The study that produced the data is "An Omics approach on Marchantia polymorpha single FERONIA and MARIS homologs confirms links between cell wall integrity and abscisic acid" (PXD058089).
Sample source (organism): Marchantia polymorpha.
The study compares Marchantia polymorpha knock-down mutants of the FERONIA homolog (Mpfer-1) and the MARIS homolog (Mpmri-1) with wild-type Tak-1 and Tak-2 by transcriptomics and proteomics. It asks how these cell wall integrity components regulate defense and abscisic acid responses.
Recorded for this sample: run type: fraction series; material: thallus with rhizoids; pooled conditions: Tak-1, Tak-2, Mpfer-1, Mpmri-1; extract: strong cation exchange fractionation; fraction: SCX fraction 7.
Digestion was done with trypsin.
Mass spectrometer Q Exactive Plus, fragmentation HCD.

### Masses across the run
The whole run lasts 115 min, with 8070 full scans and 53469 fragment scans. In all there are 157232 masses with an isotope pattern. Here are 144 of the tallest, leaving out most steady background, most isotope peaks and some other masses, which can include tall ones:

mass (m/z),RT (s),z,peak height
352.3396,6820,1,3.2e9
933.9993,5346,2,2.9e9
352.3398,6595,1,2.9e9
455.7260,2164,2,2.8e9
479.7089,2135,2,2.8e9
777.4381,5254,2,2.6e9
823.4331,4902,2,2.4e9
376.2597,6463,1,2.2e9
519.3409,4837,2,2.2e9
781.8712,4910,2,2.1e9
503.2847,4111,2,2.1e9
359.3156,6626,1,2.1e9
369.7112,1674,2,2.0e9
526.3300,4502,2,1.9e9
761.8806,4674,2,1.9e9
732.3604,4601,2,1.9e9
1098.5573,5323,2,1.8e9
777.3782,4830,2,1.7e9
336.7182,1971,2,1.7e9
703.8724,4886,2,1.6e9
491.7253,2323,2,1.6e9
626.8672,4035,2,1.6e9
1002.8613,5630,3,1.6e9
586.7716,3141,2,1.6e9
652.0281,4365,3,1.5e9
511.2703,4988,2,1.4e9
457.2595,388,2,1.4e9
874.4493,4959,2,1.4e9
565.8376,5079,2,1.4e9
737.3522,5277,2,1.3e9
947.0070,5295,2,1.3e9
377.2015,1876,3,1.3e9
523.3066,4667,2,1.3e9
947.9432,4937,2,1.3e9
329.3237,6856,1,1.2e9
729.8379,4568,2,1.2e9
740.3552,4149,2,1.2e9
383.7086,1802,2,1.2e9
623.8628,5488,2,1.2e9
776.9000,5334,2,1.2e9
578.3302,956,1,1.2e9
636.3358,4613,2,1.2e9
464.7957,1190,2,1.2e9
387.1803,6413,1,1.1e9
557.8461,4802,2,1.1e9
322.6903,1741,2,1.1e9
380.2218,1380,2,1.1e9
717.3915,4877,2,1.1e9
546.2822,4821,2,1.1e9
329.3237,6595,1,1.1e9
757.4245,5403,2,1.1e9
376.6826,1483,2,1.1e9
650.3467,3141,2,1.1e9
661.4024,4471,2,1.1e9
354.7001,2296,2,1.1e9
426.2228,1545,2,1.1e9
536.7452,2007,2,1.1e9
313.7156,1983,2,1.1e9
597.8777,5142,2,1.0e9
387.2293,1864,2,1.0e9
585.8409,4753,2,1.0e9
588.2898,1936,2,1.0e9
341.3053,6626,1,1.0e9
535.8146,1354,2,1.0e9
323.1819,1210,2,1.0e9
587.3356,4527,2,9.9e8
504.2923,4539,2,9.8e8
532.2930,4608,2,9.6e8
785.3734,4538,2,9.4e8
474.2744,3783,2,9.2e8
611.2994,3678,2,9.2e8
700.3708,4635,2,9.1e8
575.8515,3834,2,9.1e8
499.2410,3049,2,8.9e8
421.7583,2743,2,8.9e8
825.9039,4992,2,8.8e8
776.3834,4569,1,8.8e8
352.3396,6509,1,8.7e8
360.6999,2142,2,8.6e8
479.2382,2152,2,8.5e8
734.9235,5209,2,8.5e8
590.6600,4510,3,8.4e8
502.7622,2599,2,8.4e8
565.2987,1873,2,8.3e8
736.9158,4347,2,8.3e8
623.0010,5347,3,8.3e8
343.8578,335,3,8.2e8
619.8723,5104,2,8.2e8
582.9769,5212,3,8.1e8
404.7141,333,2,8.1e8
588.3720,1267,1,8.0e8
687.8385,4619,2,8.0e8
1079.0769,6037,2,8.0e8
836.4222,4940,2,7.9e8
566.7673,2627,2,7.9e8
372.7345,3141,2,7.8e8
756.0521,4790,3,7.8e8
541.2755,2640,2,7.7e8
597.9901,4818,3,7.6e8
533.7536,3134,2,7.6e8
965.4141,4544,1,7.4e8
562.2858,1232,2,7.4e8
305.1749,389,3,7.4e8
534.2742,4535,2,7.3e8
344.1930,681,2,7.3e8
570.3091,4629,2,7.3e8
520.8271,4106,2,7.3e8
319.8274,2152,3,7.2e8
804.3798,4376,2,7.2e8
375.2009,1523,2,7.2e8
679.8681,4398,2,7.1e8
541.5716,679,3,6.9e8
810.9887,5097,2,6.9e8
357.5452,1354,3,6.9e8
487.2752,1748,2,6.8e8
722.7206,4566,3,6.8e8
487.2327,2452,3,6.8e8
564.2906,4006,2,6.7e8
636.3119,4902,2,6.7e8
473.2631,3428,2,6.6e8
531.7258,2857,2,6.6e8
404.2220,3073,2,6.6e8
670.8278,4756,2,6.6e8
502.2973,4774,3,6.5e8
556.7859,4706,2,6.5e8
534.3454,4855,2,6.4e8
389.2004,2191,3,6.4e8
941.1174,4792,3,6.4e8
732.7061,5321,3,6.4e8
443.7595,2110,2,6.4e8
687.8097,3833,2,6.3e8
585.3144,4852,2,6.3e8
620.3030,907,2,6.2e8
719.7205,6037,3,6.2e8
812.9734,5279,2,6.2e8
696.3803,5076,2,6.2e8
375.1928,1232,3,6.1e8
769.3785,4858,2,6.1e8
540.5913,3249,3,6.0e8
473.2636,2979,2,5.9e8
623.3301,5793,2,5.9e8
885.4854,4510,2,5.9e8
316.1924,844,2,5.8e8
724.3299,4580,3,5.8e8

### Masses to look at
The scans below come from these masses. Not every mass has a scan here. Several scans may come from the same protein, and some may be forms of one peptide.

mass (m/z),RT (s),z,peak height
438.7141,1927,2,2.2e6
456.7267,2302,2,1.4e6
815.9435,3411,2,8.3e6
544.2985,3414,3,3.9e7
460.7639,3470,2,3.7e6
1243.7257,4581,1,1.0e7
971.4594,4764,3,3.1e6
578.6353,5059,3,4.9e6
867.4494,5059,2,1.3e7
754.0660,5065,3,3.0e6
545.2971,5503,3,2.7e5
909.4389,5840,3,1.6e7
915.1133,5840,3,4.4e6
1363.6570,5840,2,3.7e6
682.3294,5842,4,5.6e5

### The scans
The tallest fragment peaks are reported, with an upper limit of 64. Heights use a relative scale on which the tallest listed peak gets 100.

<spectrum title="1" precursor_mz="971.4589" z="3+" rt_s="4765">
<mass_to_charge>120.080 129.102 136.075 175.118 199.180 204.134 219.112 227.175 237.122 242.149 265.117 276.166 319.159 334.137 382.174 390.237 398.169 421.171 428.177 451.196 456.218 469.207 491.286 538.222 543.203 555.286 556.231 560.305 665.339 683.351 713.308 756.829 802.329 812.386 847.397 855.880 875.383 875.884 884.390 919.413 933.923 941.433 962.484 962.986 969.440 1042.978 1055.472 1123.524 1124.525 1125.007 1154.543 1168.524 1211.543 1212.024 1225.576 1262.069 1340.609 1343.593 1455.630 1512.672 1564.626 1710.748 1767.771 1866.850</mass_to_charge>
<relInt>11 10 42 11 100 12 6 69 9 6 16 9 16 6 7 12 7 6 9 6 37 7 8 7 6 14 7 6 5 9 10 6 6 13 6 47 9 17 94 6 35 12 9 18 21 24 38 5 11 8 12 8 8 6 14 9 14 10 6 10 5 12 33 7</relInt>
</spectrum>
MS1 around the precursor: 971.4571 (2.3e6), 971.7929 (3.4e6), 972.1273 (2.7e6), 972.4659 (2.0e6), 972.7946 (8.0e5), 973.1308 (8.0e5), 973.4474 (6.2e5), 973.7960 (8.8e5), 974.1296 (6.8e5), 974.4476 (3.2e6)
Proposed sequence: LIYTSSYFAVGPTGDDAVNEEQVHDGK
Assignment confidence: very strong
Also possible: n/a
From: NAD-dependent epimerase/dehydratase domain-containing protein (AXG93_1962s1020, A0A176WG22)
Assigned peaks: a(2) at 199.180, y(17)²⁺ at 884.390, b(2) at 227.175, y(16)²⁺ at 855.880, imm(Y) at 136.075, y(9) at 1055.472, y(4) at 456.218, y(18)²⁺ at 933.923, y(17) at 1767.771, y(20)²⁺ at 1042.978, y(19)²⁺ at 969.440, y(17)-NH3²⁺ at 875.884, y(3) at 319.159, int. YT at 265.117, y(5) at 555.286, y(11) at 1225.576, y(12) at 1340.609, y(7) at 812.386, b(3) at 390.237, y(8) at 941.433, y(10) at 1154.543, y(16) at 1710.748, y(2) at 204.134, imm(F) at 120.080, y(25)²⁺ at 1343.593, y(1)-H2O at 129.102, y(24)²⁺ at 1262.069, int. YT-CO at 237.122, y(6) at 683.351, y(17)-H2O²⁺ at 875.383, y(23)²⁺ at 1211.543, b(4) at 491.286, int. SYFA at 469.207, int. YFA at 382.174, int. SYF at 398.169, y(18) at 1866.850, y(13) at 1455.630, int. FA at 219.112, y(14)²⁺ at 756.829, b(5)-H2O at 560.305

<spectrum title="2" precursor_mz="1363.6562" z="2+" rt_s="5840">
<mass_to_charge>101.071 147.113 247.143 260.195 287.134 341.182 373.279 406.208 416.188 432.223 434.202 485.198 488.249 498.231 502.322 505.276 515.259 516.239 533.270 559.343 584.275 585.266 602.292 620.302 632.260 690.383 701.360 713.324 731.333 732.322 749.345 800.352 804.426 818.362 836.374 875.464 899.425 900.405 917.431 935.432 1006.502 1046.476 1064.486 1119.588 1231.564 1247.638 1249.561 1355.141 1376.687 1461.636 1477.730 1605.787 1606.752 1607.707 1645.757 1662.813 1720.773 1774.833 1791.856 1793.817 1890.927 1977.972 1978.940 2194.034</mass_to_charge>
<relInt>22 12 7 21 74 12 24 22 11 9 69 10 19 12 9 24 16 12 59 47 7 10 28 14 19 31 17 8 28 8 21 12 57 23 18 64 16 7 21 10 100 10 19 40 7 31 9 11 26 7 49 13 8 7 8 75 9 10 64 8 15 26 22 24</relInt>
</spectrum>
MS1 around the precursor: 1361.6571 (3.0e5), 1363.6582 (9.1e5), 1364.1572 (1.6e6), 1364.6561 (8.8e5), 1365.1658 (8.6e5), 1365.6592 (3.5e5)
Proposed sequence: TGQFVSESVEGQTEQIMANMGEILK
Assignment confidence: very strong
Also possible: n/a
From: Uncharacterized protein (MARPO_0108s0009, A0A2R6WCT2)
Assigned peaks: y(9) at 1006.502, y(15) at 1662.813, b(3) at 287.134, b(4) at 434.202, y(8) at 875.464, y(16) at 1791.856, b(5) at 533.270, y(7) at 804.426, y(13) at 1477.730, y(5) at 559.343, y(10) at 1119.588, y(11) at 1247.638, y(6) at 690.383, b(7)-H2O at 731.333, b(6)-H2O at 602.292, y(12) at 1376.687, y(18) at 1977.972, y(3) at 373.279, a(5) at 505.276, y(20) at 2194.034, b(8)-H2O at 818.362, imm(Q) at 101.071, a(4) at 406.208, b(9)-H2O at 917.431, y(2) at 260.195, b(7) at 749.345, b(10) at 1064.486, b(8) at 836.374, b(5)-H2O at 515.259, y(17) at 1890.927, b(6) at 620.302, y(14) at 1605.787, y(1) at 147.113, b(5)-NH3 at 516.239, b(4)-H2O at 416.188, precursor-NH3²⁺ at 1355.141, y(16)-NH3 at 1774.833, b(9) at 935.432, b(10)-H2O at 1046.476, y(4) at 502.322, b(12) at 1249.561, int. GQFV at 432.223, b(7)-NH3 at 732.322, b(12)-H2O at 1231.564, int. FV at 247.143, b(15) at 1607.707, b(14)-H2O at 1461.636

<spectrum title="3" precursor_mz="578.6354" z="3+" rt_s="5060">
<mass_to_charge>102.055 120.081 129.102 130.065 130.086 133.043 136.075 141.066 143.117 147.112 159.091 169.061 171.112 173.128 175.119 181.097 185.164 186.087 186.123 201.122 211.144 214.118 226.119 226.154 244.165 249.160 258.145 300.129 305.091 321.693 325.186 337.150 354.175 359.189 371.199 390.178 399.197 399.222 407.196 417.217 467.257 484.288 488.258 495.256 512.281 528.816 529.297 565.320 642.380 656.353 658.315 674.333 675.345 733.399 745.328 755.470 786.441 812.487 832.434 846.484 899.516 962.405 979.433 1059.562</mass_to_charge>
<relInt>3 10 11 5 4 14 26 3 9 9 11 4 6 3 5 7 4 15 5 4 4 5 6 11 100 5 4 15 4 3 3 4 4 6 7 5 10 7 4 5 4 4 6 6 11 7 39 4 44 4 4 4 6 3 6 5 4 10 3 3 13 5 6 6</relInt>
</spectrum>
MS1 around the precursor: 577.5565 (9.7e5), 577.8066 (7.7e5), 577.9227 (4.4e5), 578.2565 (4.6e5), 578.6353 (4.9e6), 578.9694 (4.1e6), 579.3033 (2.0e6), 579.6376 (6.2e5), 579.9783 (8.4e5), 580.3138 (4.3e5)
Proposed sequence: ANNVLYC(cam)SGILGLDPK
Assignment confidence: very strong
Also possible: n/a
From: Uncharacterized protein (MARPO_0108s0009, A0A2R6WCT2)
Assigned peaks: y(2) at 244.165, y(6) at 642.380, y(5) at 529.297, imm(Y) at 136.075, b(2) at 186.087, b(3) at 300.129, imm(C(cam)) at 133.043, y(9) at 899.516, b(5) at 512.281, y(1)-H2O at 129.102, y(2)-H2O at 226.154, b(4) at 399.197, y(8) at 812.487, y(1) at 147.112, int. GI-CO at 143.117, int. LGLD at 399.222, int. GI at 171.112, y(3) at 359.189, b(5)-NH3 at 495.256, b(9) at 979.433, b(6) at 675.345, int. NV at 214.118, int. NV-CO at 186.123, y(7) at 755.470, b(9)-NH3 at 962.405, b(6)-NH3 at 658.315, b(2)-NH3 at 169.061, y(1)-NH3 at 130.086, int. C(cam)SG at 305.091, int. SGI at 258.145, a(5) at 484.288, y(6)²⁺ at 321.693

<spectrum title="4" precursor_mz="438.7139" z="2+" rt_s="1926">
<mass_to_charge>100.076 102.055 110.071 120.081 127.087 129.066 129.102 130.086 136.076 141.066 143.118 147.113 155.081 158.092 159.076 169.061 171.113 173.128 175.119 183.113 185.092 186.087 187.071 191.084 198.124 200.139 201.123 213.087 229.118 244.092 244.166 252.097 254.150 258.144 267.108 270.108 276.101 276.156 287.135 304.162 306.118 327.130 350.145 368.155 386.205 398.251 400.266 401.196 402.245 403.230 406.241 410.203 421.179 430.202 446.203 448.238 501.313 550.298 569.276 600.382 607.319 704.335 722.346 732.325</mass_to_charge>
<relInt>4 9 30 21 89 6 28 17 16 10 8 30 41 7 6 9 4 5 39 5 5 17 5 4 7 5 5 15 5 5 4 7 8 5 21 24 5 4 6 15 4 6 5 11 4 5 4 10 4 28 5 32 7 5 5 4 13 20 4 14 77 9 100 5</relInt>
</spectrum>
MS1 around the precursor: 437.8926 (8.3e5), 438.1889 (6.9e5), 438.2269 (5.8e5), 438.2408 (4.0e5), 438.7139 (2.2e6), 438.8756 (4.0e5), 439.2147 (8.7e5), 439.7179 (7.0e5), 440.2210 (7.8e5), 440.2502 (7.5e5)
Proposed sequence: GPDGFVER
Assignment confidence: very strong
Also possible: n/a
From: Glycosyltransferase (AXG93_3415s1090, A0A176WEN8)
Assigned peaks: y(6) at 722.346, a(2) at 127.087, y(5) at 607.319, b(2) at 155.081, y(1) at 175.119, y(7)²⁺ at 410.203, y(3) at 403.230, b(3) at 270.108, imm(F) at 120.081, y(4) at 550.298, int. PD at 213.087, y(2) at 304.162, y(7)-H2O²⁺ at 401.196, y(6)-H2O at 704.335, imm(E) at 102.055, b(3)-H2O at 252.097, y(1)-NH3 at 158.092, b(4) at 327.130, y(2)-NH3 at 287.135, int. PD-CO at 185.092, precursor-NH3²⁺ at 430.202, int. VE-CO at 201.123, int. VE at 229.118, y(3)-NH3 at 386.205

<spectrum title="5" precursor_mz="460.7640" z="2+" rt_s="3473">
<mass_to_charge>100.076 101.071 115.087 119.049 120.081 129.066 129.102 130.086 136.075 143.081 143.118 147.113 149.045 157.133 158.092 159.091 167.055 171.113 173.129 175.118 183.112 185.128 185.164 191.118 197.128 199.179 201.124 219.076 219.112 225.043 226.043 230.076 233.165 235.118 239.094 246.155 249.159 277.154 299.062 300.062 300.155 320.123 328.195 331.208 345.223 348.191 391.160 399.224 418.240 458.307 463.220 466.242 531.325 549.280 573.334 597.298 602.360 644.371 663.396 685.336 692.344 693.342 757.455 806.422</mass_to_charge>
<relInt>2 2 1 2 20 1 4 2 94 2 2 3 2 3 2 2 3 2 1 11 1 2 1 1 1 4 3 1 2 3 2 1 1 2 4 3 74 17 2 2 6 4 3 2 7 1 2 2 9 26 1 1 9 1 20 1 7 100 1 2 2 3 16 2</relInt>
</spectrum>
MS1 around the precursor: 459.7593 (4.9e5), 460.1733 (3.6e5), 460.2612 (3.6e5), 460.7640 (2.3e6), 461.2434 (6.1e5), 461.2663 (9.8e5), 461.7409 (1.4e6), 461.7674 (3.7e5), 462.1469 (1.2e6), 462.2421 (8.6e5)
Proposed sequence: YLADIVAR
Assignment confidence: very strong
Also possible: n/a
From: NAD-dependent epimerase/dehydratase domain-containing protein (AXG93_1962s1020, A0A176WG22)
Assigned peaks: y(6) at 644.371, imm(Y) at 136.075, a(2) at 249.159, y(4) at 458.307, y(5) at 573.334, b(2) at 277.154, y(7) at 757.455, y(1) at 175.118, y(3) at 345.223, int. LAD at 300.155, y(2) at 246.155, int. LA-CO at 157.133, y(3)-NH3 at 328.195, y(1)-NH3 at 158.092, int. VA-CO at 143.118, int. LA at 185.128, int. ADIV at 399.224, int. VA at 171.113, b(3) at 348.191, b(4) at 463.220
Probably co-isolated: GDFAISVGR [z=2] - b(3) at 320.123, y(3) at 331.208, b(4) at 391.160, y(4) at 418.240, y(5) at 531.325, y(6) at 602.360

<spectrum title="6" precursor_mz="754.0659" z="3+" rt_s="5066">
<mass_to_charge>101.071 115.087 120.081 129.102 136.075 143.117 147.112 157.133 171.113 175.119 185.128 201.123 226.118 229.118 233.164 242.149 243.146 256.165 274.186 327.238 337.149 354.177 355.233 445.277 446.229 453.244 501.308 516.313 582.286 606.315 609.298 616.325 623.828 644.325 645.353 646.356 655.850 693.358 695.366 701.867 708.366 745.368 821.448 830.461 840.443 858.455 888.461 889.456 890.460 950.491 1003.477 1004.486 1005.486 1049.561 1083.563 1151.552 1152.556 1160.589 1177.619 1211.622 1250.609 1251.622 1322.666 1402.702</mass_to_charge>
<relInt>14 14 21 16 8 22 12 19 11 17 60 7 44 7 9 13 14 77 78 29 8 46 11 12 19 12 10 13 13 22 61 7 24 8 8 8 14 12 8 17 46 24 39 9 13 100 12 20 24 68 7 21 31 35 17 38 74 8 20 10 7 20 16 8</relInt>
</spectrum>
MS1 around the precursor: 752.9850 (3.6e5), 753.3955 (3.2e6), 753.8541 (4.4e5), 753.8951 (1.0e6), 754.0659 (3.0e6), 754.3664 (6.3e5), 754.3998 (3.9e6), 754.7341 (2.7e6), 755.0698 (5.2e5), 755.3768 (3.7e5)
Proposed sequence: KSSVVDEIPQQVELVYGDVR
Assignment confidence: very strong
Also possible: n/a
From: NAD-dependent epimerase/dehydratase domain-containing protein (AXG93_1962s1020, A0A176WG22)
Assigned peaks: b(8) at 858.455, y(2) at 274.186, y(8) at 950.491, y(5) at 609.298, int. PQQ at 354.177, y(6) at 708.366, int. PQ at 226.118, y(7) at 821.448, y(9) at 1049.561, b(7) at 745.368, b(11)²⁺ at 606.315, y(10) at 1177.619, y(1) at 175.119, b(10) at 1083.563, y(12)²⁺ at 701.867, b(12)²⁺ at 655.850, imm(Q) at 101.071, b(5)-H2O²⁺ at 242.149, int. PQQVE at 582.286, b(8)-H2O at 840.443, int. PQQV at 453.244, y(12)-NH3²⁺ at 693.358, b(11) at 1211.622, a(8) at 830.461, y(10)-NH3 at 1160.589, imm(Y) at 136.075, int. PQQVEL at 695.366, b(6) at 616.325, int. VE at 229.118, int. VE-CO at 201.123
Probably co-isolated: LAAVFDGWEAGLQK [z=2] - y(1) at 147.112, b(2) at 185.128, b(3) at 256.165, b(4) at 355.233, y(4) at 445.277, y(5) at 516.313, y(6) at 645.353, y(9) at 1003.477

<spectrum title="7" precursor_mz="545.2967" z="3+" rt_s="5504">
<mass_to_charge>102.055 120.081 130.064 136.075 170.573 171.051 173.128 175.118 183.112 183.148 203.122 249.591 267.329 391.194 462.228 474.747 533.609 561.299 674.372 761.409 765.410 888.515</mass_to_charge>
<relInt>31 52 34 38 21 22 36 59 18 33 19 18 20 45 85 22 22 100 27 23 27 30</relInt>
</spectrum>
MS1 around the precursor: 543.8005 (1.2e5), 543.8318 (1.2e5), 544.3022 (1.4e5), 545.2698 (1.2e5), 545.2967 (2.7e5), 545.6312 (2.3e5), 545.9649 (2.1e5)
Proposed sequence: no reliable match

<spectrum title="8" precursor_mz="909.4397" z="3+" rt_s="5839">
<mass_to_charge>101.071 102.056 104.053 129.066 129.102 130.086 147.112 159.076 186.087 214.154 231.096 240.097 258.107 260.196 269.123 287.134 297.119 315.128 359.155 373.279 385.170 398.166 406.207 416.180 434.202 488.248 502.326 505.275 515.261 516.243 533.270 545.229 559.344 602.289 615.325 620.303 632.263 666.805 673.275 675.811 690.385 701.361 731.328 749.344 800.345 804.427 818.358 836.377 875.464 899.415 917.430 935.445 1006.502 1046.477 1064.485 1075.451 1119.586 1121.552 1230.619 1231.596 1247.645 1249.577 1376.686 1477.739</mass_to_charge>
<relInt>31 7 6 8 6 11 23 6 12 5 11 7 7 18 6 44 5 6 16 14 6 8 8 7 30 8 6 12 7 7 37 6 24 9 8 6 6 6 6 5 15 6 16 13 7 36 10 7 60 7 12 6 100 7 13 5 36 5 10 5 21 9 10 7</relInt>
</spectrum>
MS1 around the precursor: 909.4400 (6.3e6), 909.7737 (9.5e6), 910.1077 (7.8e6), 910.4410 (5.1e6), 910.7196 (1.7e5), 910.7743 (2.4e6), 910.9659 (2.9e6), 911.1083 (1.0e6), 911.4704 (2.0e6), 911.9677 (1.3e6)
The same neutral mass as scan 2, at another charge and at about the same time. The peaks in common include scan 2's y(6), y(7), y(8), y(9), y(10), y(11), y(12) and y(13).
Proposed sequence: TGQFVSESVEGQTEQIMANMGEILK
Assignment confidence: very strong
Also possible: n/a
From: Uncharacterized protein (MARPO_0108s0009, A0A2R6WCT2)
Assigned peaks: y(9) at 1006.502, y(8) at 875.464, b(3) at 287.134, b(5) at 533.270, y(7) at 804.427, y(10) at 1119.586, imm(Q) at 101.071, b(4) at 434.202, y(5) at 559.344, y(1) at 147.112, y(11) at 1247.645, y(2) at 260.196, int. QTE at 359.155, b(7)-H2O at 731.328, y(6) at 690.385, y(3) at 373.279, b(10) at 1064.485, b(7) at 749.344, int. GQ at 186.087, a(5) at 505.275, b(9)-H2O at 917.430, int. TE at 231.096, y(1)-NH3 at 130.086, y(11)-NH3 at 1230.619, b(8)-H2O at 818.358, y(12) at 1376.686, b(6)-H2O at 602.289, b(12) at 1249.577, a(4) at 406.207, y(11)-H2O²⁺ at 615.325, b(5)-NH3 at 516.243, int. EQ at 258.107, b(10)-H2O at 1046.477, b(8) at 836.377, int. EGQT at 416.180, int. EQ-H2O at 240.097, y(13) at 1477.739, imm(E) at 102.056, b(5)-H2O at 515.261, b(2) at 159.076, y(4) at 502.326, b(6) at 620.303, b(9) at 935.445, b(3)-H2O at 269.123, imm(M) at 104.053, y(1)-H2O at 129.102, int. EGQ at 315.128, int. EGQ-H2O at 297.119

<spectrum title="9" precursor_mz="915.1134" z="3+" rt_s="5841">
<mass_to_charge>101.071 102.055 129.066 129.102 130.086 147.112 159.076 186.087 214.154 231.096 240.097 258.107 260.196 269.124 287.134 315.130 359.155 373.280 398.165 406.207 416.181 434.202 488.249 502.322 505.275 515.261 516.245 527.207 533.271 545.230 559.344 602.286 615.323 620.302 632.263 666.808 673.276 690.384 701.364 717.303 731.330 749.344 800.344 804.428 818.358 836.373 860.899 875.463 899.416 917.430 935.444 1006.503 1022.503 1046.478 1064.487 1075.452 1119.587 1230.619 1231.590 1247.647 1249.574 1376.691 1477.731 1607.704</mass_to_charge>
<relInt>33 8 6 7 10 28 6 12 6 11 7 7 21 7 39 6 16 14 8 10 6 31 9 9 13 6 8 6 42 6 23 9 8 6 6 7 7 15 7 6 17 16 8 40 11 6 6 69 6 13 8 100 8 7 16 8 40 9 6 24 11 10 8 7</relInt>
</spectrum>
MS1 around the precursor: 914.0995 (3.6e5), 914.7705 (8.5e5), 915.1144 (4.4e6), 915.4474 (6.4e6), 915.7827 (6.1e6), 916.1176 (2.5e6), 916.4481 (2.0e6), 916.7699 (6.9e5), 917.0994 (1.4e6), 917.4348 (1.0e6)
Proposed sequence: TGQFVSESVEGQTEQIM(ox)ANMGEILK picked at isotope +1
Assignment confidence: strong
Also possible: n/a
From: Uncharacterized protein (MARPO_0108s0009, A0A2R6WCT2)
Assigned peaks: y(8) at 875.463, b(5) at 533.271, y(7) at 804.428, b(3) at 287.134, imm(Q) at 101.071, b(4) at 434.202, y(1) at 147.112, y(5) at 559.344, y(2) at 260.196, b(7)-H2O at 731.330, int. QTE at 359.155, b(7) at 749.344, b(10) at 1064.487, y(6) at 690.384, y(3) at 373.280, b(9)-H2O at 917.430, a(5) at 505.275, int. GQ at 186.087, int. TE at 231.096, b(12) at 1249.574, y(1)-NH3 at 130.086, a(4) at 406.207, y(4) at 502.322, b(6)-H2O at 602.286, b(5)-NH3 at 516.245, b(9) at 935.444, imm(E) at 102.055, y(9) at 1022.503, int. EQ-H2O at 240.097, y(1)-H2O at 129.102, int. EQ at 258.107, b(10)-H2O at 1046.478, b(3)-H2O at 269.124, b(15) at 1607.704, b(8) at 836.373, b(5)-H2O at 515.261, b(2) at 159.076, b(6) at 620.302, int. EGQ at 315.130

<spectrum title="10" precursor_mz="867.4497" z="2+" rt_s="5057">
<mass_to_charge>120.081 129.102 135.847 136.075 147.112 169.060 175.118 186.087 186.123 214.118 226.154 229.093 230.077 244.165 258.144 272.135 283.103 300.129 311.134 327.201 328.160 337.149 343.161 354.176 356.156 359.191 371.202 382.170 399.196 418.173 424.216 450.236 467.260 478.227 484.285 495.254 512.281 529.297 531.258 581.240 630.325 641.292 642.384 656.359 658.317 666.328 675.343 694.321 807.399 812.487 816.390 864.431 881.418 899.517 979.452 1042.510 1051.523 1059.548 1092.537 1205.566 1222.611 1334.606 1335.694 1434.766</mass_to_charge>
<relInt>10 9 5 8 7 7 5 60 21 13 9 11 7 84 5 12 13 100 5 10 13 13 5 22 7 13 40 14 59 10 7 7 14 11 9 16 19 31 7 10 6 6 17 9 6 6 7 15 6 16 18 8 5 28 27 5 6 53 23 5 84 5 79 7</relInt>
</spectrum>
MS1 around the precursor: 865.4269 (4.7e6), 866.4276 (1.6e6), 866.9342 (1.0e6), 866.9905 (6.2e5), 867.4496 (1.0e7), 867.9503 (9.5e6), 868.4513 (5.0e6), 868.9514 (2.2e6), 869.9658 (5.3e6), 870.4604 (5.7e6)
The same neutral mass as scan 3, at another charge and at about the same time. Shared peaks include that scan's b(6), y(1), y(2), y(3), y(5), y(6), y(8) and y(9).
Proposed sequence: ANNVLYC(cam)SGILGLDPK
Assignment confidence: very strong
Also possible: n/a
From: Uncharacterized protein (MARPO_0108s0009, A0A2R6WCT2)
Assigned peaks: b(3) at 300.129, y(11) at 1222.611, y(2) at 244.165, y(12) at 1335.694, b(2) at 186.087, b(4) at 399.196, y(10) at 1059.548, a(4) at 371.202, y(5) at 529.297, y(9) at 899.517, int. NV-CO at 186.123, b(5) at 512.281, y(6) at 642.384, b(5)-NH3 at 495.254, y(8) at 812.487, b(4)-NH3 at 382.170, int. NV at 214.118, y(3) at 359.191, b(3)-NH3 at 283.103, int. NNV at 328.160, a(3) at 272.135, int. NN at 229.093, int. C(cam)SGI at 418.173, int. NVL at 327.201, a(5) at 484.285, y(1)-H2O at 129.102, y(2)-H2O at 226.154, imm(Y) at 136.075, y(13) at 1434.766, b(2)-NH3 at 169.060, b(6) at 675.343, y(1) at 147.112, b(6)-NH3 at 658.317, int. SGI at 258.144

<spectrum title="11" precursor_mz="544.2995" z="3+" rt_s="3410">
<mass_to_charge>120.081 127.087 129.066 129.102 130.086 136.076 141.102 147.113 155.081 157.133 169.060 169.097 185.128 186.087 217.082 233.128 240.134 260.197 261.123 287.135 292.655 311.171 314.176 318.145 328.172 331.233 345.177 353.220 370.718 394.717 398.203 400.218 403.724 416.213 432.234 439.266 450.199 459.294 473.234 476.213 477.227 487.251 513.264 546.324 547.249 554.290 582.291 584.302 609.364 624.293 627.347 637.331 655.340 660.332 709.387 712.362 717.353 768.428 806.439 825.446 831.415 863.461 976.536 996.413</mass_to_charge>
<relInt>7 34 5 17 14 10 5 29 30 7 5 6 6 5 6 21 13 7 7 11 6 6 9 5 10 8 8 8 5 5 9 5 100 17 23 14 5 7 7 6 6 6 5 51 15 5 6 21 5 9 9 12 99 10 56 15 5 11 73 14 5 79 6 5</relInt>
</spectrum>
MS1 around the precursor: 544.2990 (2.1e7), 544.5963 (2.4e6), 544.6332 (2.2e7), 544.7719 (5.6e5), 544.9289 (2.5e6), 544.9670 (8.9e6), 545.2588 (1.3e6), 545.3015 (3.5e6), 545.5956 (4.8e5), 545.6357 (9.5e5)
Proposed sequence: TDKAPAALGPYSQAIK
Assignment confidence: very strong
Also possible: n/a
From: Uncharacterized protein (MARPO_0108s0009, A0A2R6WCT2)
Assigned peaks: y(7)²⁺ at 403.724, b(7) at 655.340, y(8) at 863.461, y(7) at 806.439, y(6) at 709.387, y(5) at 546.324, int. GP-CO at 127.087, int. GP at 155.081, y(1) at 147.113, y(8)²⁺ at 432.234, b(6) at 584.302, int. PY-CO at 233.128, b(4) at 416.213, y(1)-H2O at 129.102, int. PYSQA at 547.249, b(9) at 825.446, y(1)-NH3 at 130.086, int. APA at 240.134, b(7)-H2O at 637.331, b(8) at 768.428, int. SQA at 287.135, imm(Y) at 136.076, b(7)²⁺ at 328.172, int. PYSQAI at 660.332, b(4)-H2O at 398.203, a(7) at 627.347, int. PAAL at 353.220, y(3) at 331.233, b(3) at 345.177, int. PY at 261.123, int. AL-CO at 157.133, y(4) at 459.294, y(2) at 260.197, y(9) at 976.536, int. AP at 169.097, int. APAA at 311.171, b(2) at 217.082, int. AL at 185.128, b(6)²⁺ at 292.655, int. PYSQ at 476.213, int. GPY at 318.145, y(7)-H2O²⁺ at 394.717, b(5) at 513.264, int. AP-CO at 141.102, int. YSQA at 450.199, int. SQAI at 400.218

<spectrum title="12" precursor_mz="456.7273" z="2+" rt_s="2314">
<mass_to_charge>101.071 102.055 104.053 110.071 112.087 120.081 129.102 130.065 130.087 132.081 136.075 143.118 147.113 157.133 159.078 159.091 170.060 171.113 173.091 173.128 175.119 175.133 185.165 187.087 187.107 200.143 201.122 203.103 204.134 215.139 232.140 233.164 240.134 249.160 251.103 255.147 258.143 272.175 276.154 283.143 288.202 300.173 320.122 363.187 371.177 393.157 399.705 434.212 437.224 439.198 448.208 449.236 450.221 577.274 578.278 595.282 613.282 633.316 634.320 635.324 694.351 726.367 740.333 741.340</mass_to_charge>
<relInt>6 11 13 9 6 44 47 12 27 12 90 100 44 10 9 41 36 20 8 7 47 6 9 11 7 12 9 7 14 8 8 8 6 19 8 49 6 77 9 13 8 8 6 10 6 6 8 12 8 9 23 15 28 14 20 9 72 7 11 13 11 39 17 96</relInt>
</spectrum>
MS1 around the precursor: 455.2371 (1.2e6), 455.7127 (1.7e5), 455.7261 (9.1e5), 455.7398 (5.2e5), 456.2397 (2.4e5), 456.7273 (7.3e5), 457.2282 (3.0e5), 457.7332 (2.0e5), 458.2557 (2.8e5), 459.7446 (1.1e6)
Proposed sequence: WIYSSEK
Assignment confidence: very strong
Also possible: n/a
From: NAD-dependent epimerase/dehydratase domain-containing protein (AXG93_1962s1020, A0A176WG22)
Assigned peaks: imm(Y) at 136.075, a(2) at 272.175, y(5) at 613.282, y(1)-H2O at 129.102, y(1) at 147.113, imm(W) at 159.091, y(6) at 726.367, y(4) at 450.221, y(1)-NH3 at 130.087, precursor-NH3²⁺ at 448.208, imm(E) at 102.055, y(3) at 363.187, y(2) at 276.154, b(2) at 300.173, y(2)-H2O at 258.143

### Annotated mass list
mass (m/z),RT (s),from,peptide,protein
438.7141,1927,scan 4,GPDGFVER,Glycosyltransferase (A0A176WEN8)
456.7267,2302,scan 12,WIYSSEK,NAD-dependent epimerase/dehydratase domain-containing protein (A0A176WG22)
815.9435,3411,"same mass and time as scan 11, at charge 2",TDKAPAALGPYSQAIK,Uncharacterized protein (A0A2R6WCT2)
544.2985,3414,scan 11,TDKAPAALGPYSQAIK,Uncharacterized protein (A0A2R6WCT2)
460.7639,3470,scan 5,YLADIVAR,NAD-dependent epimerase/dehydratase domain-containing protein (A0A176WG22)
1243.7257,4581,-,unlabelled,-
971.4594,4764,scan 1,LIYTSSYFAVGPTGDDAVNEEQVHDGK,NAD-dependent epimerase/dehydratase domain-containing protein (A0A176WG22)
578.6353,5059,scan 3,ANNVLYC(cam)SGILGLDPK,Uncharacterized protein (A0A2R6WCT2)
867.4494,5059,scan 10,ANNVLYC(cam)SGILGLDPK,Uncharacterized protein (A0A2R6WCT2)
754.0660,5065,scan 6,KSSVVDEIPQQVELVYGDVR,NAD-dependent epimerase/dehydratase domain-containing protein (A0A176WG22)
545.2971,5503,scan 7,unlabelled,-
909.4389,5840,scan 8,TGQFVSESVEGQTEQIMANMGEILK,Uncharacterized protein (A0A2R6WCT2)
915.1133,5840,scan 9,TGQFVSESVEGQTEQIM(ox)ANMGEILK picked at isotope +1,Uncharacterized protein (A0A2R6WCT2)
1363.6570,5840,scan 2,TGQFVSESVEGQTEQIMANMGEILK,Uncharacterized protein (A0A2R6WCT2)
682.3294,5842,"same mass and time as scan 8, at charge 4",TGQFVSESVEGQTEQIMANMGEILK,Uncharacterized protein (A0A2R6WCT2)

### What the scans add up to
- Scans 1, 5, 6 and 12: 4 peptides of NAD-dependent epimerase/dehydratase domain-containing protein (AXG93_1962s1020, A0A176WG22). These scans cover residues 33-52, 108-134, 145-152 and 323-329 of its 360 residues.
- Scans 2, 3, 8, 9, 10 and 11: 3 peptides of Uncharacterized protein (MARPO_0108s0009, A0A2R6WCT2). These scans cover residues 69-125 of its 193 residues.